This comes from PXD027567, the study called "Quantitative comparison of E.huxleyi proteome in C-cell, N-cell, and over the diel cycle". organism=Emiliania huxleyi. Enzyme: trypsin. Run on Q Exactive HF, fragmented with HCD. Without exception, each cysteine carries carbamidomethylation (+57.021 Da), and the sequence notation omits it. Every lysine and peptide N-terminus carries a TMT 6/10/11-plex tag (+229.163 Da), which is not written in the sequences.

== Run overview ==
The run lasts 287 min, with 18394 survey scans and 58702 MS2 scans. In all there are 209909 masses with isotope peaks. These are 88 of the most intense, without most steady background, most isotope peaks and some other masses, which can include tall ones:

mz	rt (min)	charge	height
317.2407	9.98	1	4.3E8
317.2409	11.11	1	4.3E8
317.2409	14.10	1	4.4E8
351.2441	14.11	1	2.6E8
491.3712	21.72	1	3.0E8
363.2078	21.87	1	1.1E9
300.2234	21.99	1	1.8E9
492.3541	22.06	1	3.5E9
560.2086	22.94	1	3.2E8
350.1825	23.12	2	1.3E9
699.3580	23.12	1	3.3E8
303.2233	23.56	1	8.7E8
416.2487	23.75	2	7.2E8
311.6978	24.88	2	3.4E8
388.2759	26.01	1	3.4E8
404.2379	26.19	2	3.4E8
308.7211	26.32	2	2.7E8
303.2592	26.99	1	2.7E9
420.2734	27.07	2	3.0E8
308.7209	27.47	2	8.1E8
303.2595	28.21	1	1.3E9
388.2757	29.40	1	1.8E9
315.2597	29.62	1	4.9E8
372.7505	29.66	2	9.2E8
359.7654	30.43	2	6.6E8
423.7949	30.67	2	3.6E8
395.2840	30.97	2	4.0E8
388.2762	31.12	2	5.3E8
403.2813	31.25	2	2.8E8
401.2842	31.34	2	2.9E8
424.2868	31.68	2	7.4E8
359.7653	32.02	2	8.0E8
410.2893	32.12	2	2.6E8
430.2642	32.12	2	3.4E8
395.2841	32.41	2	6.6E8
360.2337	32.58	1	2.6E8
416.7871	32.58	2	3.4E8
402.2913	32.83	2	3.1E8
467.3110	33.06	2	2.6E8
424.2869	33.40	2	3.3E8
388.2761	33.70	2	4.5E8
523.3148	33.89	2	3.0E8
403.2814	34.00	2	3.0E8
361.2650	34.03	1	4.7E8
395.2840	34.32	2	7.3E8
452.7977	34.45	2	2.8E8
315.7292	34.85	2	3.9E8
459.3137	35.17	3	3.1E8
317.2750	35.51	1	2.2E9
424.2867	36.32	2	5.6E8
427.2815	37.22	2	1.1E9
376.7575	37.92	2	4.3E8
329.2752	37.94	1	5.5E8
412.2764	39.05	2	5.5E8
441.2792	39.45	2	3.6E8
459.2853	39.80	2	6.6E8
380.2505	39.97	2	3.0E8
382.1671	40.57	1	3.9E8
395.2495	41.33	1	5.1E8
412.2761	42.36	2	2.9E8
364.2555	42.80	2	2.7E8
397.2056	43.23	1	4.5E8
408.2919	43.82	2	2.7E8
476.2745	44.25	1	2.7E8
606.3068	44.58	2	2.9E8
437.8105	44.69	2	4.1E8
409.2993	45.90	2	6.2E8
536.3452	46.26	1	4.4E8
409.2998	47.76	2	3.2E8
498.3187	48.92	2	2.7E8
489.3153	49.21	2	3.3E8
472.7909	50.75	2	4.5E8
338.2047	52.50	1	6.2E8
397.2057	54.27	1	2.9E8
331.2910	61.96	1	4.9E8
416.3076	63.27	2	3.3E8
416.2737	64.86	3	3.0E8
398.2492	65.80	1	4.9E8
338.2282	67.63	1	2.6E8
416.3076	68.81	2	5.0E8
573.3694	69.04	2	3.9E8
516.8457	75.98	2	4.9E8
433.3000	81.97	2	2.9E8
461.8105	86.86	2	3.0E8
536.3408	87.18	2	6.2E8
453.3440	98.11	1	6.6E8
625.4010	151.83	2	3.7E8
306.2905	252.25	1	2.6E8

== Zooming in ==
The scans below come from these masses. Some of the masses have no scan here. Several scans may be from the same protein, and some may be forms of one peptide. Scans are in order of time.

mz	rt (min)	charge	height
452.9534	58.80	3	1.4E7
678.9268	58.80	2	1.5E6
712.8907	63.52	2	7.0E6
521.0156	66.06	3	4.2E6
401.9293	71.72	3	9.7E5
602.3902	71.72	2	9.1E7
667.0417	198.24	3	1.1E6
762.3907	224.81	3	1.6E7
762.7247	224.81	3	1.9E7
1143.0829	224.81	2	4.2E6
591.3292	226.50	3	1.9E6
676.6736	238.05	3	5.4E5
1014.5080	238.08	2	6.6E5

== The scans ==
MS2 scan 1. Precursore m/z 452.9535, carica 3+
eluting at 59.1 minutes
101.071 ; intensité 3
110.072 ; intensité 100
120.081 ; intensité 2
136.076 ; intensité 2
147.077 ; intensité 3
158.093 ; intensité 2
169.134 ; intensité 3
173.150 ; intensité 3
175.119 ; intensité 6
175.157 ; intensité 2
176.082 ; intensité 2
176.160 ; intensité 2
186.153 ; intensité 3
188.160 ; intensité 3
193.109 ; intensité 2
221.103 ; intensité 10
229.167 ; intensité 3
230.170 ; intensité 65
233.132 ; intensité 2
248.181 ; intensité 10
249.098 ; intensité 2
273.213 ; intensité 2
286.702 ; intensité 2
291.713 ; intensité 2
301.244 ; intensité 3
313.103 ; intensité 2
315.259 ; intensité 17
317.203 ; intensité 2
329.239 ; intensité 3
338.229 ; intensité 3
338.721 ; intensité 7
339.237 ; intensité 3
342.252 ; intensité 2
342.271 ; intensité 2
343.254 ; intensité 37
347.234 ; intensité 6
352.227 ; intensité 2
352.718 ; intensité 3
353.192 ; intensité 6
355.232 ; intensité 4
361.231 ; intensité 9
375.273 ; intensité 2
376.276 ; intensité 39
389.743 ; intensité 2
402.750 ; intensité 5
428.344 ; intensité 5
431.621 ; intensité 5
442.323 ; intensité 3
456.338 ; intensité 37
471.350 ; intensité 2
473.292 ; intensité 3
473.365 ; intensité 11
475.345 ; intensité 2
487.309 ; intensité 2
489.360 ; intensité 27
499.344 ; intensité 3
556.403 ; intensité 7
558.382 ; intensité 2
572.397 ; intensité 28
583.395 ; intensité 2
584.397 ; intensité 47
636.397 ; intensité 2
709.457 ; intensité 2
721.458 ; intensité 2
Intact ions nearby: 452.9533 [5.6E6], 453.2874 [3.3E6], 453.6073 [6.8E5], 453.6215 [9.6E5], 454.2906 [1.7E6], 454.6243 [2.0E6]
Annotated peaks:
mz,ion
376.28,y1
489.36,y2
636.40,y3
343.25,b1
456.34,b2
584.40,b3
721.46,b4
361.23,b4++
471.35,y2-H2O
572.40,y3-CH4SO
709.46,y4-CH4SO
352.23,b4-H2O++
352.72,b4-NH3++
315.26,a1
428.34,a2
556.40,a3
431.62,parent-CH4SO+++
101.07,imm Q
110.07,imm H
230.17,intact tag
Putative IDs:
1. IIQHM[Oxidation]LK (firm)
From: Heat shock protein 70 (EMIHUDRAFT_442092, R1F8P6)

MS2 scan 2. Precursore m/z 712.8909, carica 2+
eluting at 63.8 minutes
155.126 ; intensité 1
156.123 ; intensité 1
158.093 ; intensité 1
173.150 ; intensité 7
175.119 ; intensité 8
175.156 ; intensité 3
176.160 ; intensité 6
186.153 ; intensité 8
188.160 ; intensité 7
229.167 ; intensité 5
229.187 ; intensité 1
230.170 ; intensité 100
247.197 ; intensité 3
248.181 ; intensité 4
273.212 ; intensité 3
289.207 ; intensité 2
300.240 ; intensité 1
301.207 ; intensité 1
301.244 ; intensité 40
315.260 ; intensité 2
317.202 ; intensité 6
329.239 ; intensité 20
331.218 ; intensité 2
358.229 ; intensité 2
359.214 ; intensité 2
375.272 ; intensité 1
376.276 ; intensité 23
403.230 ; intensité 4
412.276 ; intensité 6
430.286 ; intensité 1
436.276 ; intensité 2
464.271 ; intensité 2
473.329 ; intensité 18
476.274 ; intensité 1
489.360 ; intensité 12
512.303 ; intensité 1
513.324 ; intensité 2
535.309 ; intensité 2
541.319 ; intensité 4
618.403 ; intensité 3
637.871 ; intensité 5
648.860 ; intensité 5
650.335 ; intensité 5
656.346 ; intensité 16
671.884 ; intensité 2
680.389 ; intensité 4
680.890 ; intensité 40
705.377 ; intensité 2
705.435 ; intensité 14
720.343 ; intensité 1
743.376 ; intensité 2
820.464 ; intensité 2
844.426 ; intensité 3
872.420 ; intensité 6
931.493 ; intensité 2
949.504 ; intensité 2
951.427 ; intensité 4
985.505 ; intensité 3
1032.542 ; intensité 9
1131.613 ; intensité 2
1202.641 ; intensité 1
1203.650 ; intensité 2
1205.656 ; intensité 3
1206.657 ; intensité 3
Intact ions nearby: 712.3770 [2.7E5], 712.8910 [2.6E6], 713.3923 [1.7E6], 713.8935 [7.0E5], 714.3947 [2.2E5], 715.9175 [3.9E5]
Annotated peaks:
mz,ion
376.28,y1
489.36,y2
618.40,y3
705.44,y4
820.46,y5
949.50,y6
329.24,b1
476.27,b2
720.34,b4
931.49,y6-H2O
1032.54,y7-CH4SO
412.28,b2-CH4SO
541.32,b3-CH4SO
656.35,b4-CH4SO
743.38,b5-CH4SO
872.42,b6-CH4SO
985.51,b7-CH4SO
301.24,a1
680.89,parent-CH4SO++
230.17,intact tag
Putative IDs:
1. VM[Oxidation]EDSELK (firm)
From: Heat shock protein 70 (EMIHUDRAFT_442092, R1F8P6)

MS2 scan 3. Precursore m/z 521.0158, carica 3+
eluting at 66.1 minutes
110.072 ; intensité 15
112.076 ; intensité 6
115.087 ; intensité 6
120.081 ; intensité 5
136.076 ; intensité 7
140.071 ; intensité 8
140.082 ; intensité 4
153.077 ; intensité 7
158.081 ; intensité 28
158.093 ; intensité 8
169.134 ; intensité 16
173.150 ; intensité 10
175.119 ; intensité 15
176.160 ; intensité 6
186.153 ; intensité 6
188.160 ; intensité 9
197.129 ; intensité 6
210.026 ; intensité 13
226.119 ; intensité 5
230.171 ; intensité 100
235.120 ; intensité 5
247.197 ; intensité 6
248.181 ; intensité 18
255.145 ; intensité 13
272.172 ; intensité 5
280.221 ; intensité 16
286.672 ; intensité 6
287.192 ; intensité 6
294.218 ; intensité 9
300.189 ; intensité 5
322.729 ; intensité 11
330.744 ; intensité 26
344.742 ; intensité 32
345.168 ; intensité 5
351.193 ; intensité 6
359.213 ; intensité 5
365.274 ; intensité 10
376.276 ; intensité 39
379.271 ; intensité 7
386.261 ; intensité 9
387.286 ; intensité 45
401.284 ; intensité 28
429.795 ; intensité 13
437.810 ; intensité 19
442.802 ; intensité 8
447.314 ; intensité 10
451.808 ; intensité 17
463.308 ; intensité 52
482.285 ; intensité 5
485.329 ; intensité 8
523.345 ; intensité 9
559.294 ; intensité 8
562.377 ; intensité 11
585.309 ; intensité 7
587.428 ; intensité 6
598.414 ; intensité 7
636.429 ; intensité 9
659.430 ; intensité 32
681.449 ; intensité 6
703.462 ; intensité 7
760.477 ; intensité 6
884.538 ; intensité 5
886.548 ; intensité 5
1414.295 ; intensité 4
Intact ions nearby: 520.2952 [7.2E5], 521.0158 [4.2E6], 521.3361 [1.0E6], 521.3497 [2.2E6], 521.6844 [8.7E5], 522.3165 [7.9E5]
Annotated peaks:
mz,ion
376.28,y1
463.31,y2
562.38,y3
659.43,y4
760.48,y5
587.43,b1
294.22,b1++
344.74,b2++
401.28,b3++
451.81,b4++
442.80,b4-H2O++
230.17,intact tag
Putative IDs:
1. KTLTPVSK (firm)
From: Heat shock protein 70 (EMIHUDRAFT_442092, R1F8P6)

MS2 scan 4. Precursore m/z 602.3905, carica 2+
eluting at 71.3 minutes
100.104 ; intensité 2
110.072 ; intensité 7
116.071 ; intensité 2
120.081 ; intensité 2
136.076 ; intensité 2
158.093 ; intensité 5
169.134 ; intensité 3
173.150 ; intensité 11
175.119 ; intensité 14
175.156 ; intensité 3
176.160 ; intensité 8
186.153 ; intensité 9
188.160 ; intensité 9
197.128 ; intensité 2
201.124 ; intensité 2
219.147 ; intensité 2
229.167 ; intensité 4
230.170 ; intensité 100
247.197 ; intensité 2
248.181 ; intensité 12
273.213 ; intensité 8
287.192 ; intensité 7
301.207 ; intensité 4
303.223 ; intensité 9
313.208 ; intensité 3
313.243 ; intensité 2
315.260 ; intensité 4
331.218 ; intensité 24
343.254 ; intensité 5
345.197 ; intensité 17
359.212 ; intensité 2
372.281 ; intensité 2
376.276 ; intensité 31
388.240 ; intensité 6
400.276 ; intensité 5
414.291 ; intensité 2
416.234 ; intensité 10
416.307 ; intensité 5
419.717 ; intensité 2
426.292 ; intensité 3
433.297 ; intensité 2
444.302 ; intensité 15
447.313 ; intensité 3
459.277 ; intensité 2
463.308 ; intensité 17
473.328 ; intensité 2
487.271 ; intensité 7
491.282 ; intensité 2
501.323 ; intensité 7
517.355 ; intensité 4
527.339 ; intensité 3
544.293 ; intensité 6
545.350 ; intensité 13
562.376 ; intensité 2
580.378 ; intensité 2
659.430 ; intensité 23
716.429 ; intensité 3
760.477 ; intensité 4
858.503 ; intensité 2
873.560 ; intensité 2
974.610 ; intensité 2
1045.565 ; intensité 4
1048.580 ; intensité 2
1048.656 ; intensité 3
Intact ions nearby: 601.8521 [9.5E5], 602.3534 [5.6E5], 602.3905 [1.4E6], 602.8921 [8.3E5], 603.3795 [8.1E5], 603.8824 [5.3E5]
Against scan 3, this peptide measures about 357.26 Da lighter. Shared peaks include that scan's y1, y2, y3, y4 and y5.
Annotated peaks:
mz,ion
376.28,y1
463.31,y2
562.38,y3
659.43,y4
760.48,y5
873.56,y6
331.22,b1
444.30,b2
545.35,b3
426.29,b2-H2O
527.34,b3-H2O
303.22,a1
416.31,a2
517.36,a3
230.17,intact tag
Putative IDs:
1. TLTPVSK (firm)
From: Heat shock protein 70 (EMIHUDRAFT_442092, R1F8P6)

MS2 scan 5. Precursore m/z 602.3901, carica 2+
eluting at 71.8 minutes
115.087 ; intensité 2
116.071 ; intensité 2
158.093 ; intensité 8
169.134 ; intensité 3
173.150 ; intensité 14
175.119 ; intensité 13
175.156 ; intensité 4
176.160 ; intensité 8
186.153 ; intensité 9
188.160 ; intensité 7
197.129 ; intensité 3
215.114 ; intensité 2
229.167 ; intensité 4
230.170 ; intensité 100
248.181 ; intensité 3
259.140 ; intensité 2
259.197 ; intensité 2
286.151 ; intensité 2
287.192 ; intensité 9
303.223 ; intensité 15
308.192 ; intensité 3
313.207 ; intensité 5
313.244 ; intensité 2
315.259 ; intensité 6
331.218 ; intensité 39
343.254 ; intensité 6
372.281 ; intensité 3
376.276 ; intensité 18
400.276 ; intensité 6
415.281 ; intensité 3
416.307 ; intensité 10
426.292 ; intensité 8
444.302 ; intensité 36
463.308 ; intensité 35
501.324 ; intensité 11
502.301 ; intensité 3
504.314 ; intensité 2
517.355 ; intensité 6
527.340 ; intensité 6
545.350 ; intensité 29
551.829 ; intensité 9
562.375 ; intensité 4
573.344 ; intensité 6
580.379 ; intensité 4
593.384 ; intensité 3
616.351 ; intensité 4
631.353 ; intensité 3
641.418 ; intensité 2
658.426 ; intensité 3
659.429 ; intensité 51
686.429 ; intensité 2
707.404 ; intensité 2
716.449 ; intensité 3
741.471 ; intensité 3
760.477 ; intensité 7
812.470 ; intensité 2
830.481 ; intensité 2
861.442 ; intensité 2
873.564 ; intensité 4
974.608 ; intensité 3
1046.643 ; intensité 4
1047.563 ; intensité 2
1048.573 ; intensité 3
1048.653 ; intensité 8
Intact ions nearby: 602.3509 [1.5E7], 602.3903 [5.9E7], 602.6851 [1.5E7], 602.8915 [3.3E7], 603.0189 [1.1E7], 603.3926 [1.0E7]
The same precursor as scan 4. The peaks in common include scan 4's b2, b3, y1, y2, y3, y4, y5 and y6.
Annotated peaks:
mz,ion
376.28,y1
463.31,y2
562.38,y3
659.43,y4
760.48,y5
873.56,y6
331.22,b1
444.30,b2
545.35,b3
741.47,b5
641.42,y4-H2O
426.29,b2-H2O
527.34,b3-H2O
303.22,a1
416.31,a2
517.36,a3
593.38,parent-H2O++
169.13,internal PV-CO
197.13,internal PV
230.17,intact tag
Putative IDs:
1. TLTPVSK (firm)
From: Heat shock protein 70 (EMIHUDRAFT_442092, R1F8P6)

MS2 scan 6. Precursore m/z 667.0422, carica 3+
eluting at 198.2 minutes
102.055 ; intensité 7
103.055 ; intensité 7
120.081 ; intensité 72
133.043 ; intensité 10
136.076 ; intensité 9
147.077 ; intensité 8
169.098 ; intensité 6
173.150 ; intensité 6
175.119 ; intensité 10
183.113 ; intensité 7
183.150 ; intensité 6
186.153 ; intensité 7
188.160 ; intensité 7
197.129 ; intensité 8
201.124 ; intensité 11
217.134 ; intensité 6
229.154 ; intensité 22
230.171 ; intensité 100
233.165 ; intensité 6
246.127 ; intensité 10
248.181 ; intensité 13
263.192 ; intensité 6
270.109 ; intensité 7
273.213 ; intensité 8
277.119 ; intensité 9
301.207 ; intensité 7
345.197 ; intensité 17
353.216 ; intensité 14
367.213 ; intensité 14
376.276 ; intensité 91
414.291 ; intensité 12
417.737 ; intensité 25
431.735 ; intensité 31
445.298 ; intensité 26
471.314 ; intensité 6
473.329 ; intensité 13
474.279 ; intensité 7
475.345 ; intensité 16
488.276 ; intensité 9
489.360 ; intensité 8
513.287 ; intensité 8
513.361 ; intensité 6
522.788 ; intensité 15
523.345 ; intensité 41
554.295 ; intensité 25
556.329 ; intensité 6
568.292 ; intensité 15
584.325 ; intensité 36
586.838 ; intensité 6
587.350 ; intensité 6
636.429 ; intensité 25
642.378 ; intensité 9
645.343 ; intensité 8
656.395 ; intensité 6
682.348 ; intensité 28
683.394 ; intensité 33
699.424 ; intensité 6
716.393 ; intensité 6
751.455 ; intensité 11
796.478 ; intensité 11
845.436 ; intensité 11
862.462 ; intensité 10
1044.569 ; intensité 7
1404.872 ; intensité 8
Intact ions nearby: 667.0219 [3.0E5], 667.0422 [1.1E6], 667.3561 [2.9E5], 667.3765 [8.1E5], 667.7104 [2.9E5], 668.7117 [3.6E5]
Annotated peaks:
mz,ion
376.28,y1
523.35,y2
636.43,y3
751.46,y4
301.21,b1
367.21,b4++
862.46,b5
431.74,b5++
488.28,b6++
568.29,b7++
682.35,b9++
587.35,b3-NH3
716.39,b4-NH3
845.44,b5-NH3
273.21,a1
277.12,internal FE
102.06,imm E
120.08,imm F
133.04,imm C(cam)
230.17,intact tag
Putative IDs:
1. ARFEELCLDLFK (tentative)
2. ARFEELCIDLFK (tentative)
The sequence fits with Ile and with Leu.
From: Heat shock protein 70 (EMIHUDRAFT_442092, R1F8P6)

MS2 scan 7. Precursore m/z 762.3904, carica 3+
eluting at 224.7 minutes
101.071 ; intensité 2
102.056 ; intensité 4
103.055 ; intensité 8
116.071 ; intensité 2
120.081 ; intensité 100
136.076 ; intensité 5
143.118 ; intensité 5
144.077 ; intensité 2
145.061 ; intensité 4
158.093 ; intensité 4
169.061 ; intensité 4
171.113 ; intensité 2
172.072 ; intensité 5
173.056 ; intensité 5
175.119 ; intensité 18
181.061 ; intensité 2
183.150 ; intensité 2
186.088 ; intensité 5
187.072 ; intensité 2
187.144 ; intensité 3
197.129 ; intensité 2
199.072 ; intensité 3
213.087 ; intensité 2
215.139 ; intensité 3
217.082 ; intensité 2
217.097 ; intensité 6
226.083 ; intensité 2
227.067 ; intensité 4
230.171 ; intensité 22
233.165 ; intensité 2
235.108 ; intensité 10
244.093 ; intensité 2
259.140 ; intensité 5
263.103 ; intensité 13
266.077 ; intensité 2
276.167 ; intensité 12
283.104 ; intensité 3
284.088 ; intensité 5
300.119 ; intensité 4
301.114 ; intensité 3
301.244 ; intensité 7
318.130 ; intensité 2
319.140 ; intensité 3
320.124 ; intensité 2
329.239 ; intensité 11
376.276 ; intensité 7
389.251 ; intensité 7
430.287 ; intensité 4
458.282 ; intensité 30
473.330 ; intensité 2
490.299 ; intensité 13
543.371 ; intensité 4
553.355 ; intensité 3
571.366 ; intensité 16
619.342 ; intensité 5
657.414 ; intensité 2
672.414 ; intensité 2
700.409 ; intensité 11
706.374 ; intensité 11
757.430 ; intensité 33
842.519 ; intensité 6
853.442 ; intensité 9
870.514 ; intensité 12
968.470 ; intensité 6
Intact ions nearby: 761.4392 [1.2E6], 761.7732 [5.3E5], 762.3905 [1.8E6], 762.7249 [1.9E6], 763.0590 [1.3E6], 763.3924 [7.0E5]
Annotated peaks:
mz,ion
175.12,y1
276.17,y2
389.25,y3
490.30,y4
619.34,y5
706.37,y6
853.44,y7
968.47,y8
329.24,b1
458.28,b2
571.37,b3
700.41,b4
757.43,b5
870.51,b6
158.09,y1-NH3
259.14,y2-NH3
553.36,b3-H2O
301.24,a1
430.29,a2
543.37,a3
672.41,a4
842.52,a6
143.12,internal GL-CO
145.06,internal DG-CO
169.06,internal EG-H2O
171.11,internal GL
173.06,internal DG
186.09,internal GQ
187.07,internal EG
187.14,internal TL-CO
197.13,internal TL-H2O
199.07,internal SE-H2O
215.14,internal TL
217.08,internal SE
217.10,internal FS-H2O
235.11,internal FS
244.09,internal QD
263.10,internal FD
300.12,internal SET-H2O
301.11,internal DGQ
318.13,internal SET
320.12,internal FDG
101.07,imm Q
102.06,imm E
120.08,imm F
230.17,intact tag
Putative IDs:
1. VEIEGLFDGQDFSETLTR (firm)
From: Heat shock protein 70 (EMIHUDRAFT_442092, R1F8P6)

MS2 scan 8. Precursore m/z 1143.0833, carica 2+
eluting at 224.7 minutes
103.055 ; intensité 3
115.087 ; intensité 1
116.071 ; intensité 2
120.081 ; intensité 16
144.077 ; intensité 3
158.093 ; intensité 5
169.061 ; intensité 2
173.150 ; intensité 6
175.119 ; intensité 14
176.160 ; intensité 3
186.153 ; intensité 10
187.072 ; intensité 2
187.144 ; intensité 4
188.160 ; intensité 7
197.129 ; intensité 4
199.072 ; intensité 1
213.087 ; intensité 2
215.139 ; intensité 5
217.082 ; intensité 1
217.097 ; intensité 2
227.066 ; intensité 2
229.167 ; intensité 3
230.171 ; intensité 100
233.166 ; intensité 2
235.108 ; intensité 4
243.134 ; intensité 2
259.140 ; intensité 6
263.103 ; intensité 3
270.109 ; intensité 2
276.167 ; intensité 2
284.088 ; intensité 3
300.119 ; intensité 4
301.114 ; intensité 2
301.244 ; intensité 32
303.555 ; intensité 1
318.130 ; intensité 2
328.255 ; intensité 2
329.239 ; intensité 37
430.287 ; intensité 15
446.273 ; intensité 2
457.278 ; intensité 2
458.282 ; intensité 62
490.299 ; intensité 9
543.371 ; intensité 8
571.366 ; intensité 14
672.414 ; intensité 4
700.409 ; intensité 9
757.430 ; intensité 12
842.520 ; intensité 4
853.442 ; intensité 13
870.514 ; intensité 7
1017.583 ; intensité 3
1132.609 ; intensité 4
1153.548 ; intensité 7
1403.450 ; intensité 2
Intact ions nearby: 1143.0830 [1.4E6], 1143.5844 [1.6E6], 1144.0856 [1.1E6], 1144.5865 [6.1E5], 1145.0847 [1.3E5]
The same neutral mass as scan 7, at another charge and at about the same time. The peaks in common include that scan's b3, b4, b5, b6, y1, y2, y4 and y7.
Annotated peaks:
mz,ion
175.12,y1
276.17,y2
490.30,y4
853.44,y7
1153.55,y10
329.24,b1
458.28,b2
571.37,b3
700.41,b4
757.43,b5
870.51,b6
1017.58,b7
1132.61,b8
158.09,y1-NH3
259.14,y2-NH3
301.24,a1
430.29,a2
543.37,a3
672.41,a4
842.52,a6
169.06,internal EG-H2O
187.07,internal EG
187.14,internal TL-CO
197.13,internal TL-H2O
199.07,internal SE-H2O
215.14,internal TL
217.08,internal SE
217.10,internal FS-H2O
235.11,internal FS
243.13,internal EI
263.10,internal FD
300.12,internal SET-H2O
301.11,internal DGQ
318.13,internal SET
120.08,imm F
230.17,intact tag
Putative IDs:
1. VEIEGLFDGQDFSETLTR (firm)
From: Heat shock protein 70 (EMIHUDRAFT_442092, R1F8P6)

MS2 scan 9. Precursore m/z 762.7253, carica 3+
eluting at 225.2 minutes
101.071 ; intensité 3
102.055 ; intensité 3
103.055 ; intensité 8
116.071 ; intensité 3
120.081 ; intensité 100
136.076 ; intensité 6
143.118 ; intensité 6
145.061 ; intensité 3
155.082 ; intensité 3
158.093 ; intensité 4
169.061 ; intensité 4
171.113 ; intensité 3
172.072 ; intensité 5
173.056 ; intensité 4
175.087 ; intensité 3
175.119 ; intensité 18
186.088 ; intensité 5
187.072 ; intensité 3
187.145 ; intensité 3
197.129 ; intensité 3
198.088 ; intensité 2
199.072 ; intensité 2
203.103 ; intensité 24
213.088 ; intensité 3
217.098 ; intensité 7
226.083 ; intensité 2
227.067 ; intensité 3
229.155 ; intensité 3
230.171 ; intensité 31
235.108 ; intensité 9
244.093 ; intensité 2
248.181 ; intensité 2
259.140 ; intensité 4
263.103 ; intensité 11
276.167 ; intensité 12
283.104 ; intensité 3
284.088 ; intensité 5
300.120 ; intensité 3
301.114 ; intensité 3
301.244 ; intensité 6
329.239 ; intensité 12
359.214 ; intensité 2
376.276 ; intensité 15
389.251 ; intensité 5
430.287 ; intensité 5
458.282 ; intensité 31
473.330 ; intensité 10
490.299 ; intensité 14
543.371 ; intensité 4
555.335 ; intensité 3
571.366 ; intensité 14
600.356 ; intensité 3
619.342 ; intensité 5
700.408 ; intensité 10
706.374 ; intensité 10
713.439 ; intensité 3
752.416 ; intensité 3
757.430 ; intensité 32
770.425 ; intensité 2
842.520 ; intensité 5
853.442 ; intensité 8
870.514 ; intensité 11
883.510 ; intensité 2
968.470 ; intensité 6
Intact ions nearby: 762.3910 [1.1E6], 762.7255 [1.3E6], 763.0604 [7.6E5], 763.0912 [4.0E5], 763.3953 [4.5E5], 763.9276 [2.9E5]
Annotated peaks:
mz,ion
175.12,y1
276.17,y2
389.25,y3
490.30,y4
619.34,y5
706.37,y6
853.44,y7
968.47,y8
329.24,b1
458.28,b2
571.37,b3
700.41,b4
757.43,b5
870.51,b6
158.09,y1-NH3
259.14,y2-NH3
301.24,a1
430.29,a2
543.37,a3
842.52,a6
143.12,internal GL-CO
145.06,internal DG-CO
169.06,internal EG-H2O
171.11,internal GL
173.06,internal DG
186.09,internal GQ
187.07,internal EG
217.10,internal FS-H2O
235.11,internal FS
244.09,internal QD
263.10,internal FD
301.11,internal DGQ
101.07,imm Q
102.06,imm E
120.08,imm F
230.17,intact tag
Putative IDs:
1. VEIEGLFDGQDFSETLTR at M+1 (firm)
From: Heat shock protein 70 (EMIHUDRAFT_442092, R1F8P6)

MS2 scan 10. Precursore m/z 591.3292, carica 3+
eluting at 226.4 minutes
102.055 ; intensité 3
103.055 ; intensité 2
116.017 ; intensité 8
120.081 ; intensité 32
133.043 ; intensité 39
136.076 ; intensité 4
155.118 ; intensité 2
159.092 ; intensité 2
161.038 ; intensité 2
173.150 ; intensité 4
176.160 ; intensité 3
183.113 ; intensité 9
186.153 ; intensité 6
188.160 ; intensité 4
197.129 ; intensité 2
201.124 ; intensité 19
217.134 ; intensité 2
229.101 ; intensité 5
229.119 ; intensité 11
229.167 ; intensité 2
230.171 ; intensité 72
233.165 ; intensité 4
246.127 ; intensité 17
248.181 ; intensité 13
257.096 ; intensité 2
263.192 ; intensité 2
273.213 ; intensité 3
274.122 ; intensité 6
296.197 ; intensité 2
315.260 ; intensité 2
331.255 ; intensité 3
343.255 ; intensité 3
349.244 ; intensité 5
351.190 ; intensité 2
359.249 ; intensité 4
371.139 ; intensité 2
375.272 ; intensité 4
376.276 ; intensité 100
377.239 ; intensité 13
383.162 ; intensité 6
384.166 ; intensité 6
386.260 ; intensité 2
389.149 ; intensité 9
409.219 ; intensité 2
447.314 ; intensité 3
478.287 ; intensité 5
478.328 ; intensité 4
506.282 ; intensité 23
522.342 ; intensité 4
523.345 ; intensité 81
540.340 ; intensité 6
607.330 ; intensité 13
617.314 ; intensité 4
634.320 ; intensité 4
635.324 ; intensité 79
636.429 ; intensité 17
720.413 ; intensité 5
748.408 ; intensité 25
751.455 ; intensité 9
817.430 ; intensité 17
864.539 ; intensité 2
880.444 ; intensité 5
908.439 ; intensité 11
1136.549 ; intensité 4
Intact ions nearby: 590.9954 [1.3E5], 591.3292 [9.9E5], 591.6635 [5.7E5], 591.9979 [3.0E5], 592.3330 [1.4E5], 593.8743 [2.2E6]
Annotated peaks:
mz,ion
376.28,y1
523.35,y2
636.43,y3
751.46,y4
864.54,y5
377.24,b1
506.28,b2
635.32,b3
748.41,b4
908.44,b5
1136.55,b7
359.25,y1-NH3
617.31,b3-H2O
349.24,a1
478.29,a2
607.33,a3
720.41,a4
880.44,a5
201.12,internal LD-CO
229.12,internal LD
246.13,internal LC-CO
274.12,internal LC
389.15,internal CLD
102.06,imm E
120.08,imm F
133.04,imm C(cam)
230.17,intact tag
Putative IDs:
1. FEELCLDLFK (tentative)
2. FEELCIDLFK (tentative)
The sequence fits with Ile and with Leu.
From: Heat shock protein 70 (EMIHUDRAFT_442092, R1F8P6)

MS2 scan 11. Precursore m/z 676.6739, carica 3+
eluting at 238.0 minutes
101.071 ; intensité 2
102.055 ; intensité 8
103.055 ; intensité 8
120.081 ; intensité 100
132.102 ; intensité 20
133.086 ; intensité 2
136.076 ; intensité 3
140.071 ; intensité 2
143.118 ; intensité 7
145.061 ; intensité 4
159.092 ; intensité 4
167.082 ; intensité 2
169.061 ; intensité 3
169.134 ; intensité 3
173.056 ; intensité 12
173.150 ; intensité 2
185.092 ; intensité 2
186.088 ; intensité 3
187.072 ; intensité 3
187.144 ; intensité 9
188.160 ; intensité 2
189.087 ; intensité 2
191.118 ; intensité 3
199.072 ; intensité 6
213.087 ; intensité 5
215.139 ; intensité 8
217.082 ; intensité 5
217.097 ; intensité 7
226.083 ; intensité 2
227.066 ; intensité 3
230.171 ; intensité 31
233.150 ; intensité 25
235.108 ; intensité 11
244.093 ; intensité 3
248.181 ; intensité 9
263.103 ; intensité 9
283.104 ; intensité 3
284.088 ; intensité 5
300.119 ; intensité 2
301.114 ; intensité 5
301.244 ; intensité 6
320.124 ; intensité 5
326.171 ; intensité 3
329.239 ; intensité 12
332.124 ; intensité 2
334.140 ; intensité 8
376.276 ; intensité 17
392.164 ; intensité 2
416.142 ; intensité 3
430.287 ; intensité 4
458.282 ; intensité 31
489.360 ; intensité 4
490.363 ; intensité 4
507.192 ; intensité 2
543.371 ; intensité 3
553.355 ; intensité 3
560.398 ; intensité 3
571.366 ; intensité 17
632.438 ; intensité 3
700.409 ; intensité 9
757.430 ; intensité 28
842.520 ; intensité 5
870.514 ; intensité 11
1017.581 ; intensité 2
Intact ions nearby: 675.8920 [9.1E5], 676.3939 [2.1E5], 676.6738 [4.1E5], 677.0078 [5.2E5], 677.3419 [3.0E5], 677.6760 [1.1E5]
Against scan 7, this peptide measures about 257.15 Da lighter. The peaks in common include scan 7's b1, b2, b3, b4, b5 and b6. Shifted by that mass: that scan's y3 to 132.10 (y1 here), y4 to 233.15 (y2 here).
Annotated peaks:
mz,ion
132.10,y1
233.15,y2
329.24,b1
458.28,b2
571.37,b3
700.41,b4
757.43,b5
870.51,b6
1017.58,b7
215.14,y2-H2O
553.36,b3-H2O
301.24,a1
430.29,a2
543.37,a3
842.52,a6
145.06,internal DG-CO
169.06,internal EG-H2O
173.06,internal DG
186.09,internal GQ
187.07,internal EG
189.09,internal SE-CO
199.07,internal SE-H2O
217.08,internal SE
217.10,internal FS-H2O
235.11,internal FS
244.09,internal QD
263.10,internal FD
301.11,internal DGQ
320.12,internal FDG
416.14,internal DGQD
101.07,imm Q
102.06,imm E
120.08,imm F
230.17,intact tag
Putative IDs:
1. VEIEGLFDGQDFSETL (firm)
From: Heat shock protein 70 (EMIHUDRAFT_442092, R1F8P6)

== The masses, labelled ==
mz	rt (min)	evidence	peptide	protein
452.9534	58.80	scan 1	IIQHM[Oxidation]LK	Heat shock protein 70 (R1F8P6)
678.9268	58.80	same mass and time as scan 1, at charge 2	IIQHM[Oxidation]LK	Heat shock protein 70 (R1F8P6)
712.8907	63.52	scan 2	VM[Oxidation]EDSELK	Heat shock protein 70 (R1F8P6)
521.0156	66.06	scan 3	KTLTPVSK	Heat shock protein 70 (R1F8P6)
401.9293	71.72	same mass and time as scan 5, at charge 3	TLTPVSK	Heat shock protein 70 (R1F8P6)
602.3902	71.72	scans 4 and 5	TLTPVSK	Heat shock protein 70 (R1F8P6)
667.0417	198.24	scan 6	ARFEELCLDLFK (I or L uncertain)	Heat shock protein 70 (R1F8P6)
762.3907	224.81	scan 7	VEIEGLFDGQDFSETLTR	Heat shock protein 70 (R1F8P6)
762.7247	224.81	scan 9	VEIEGLFDGQDFSETLTR at M+1	Heat shock protein 70 (R1F8P6)
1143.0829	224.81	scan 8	VEIEGLFDGQDFSETLTR	Heat shock protein 70 (R1F8P6)
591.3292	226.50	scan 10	FEELCLDLFK (I or L uncertain)	Heat shock protein 70 (R1F8P6)
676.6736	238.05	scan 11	VEIEGLFDGQDFSETL	Heat shock protein 70 (R1F8P6)
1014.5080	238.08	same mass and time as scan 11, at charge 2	VEIEGLFDGQDFSETL	Heat shock protein 70 (R1F8P6)

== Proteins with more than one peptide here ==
- Scans 1, 2, 3, 4, 5, 6, 7, 8, 9, 10 and 11: 8 peptides of Heat shock protein 70 (EMIHUDRAFT_442092, R1F8P6). These scans cover residues 256-262 and 301-346 of its 657 residues.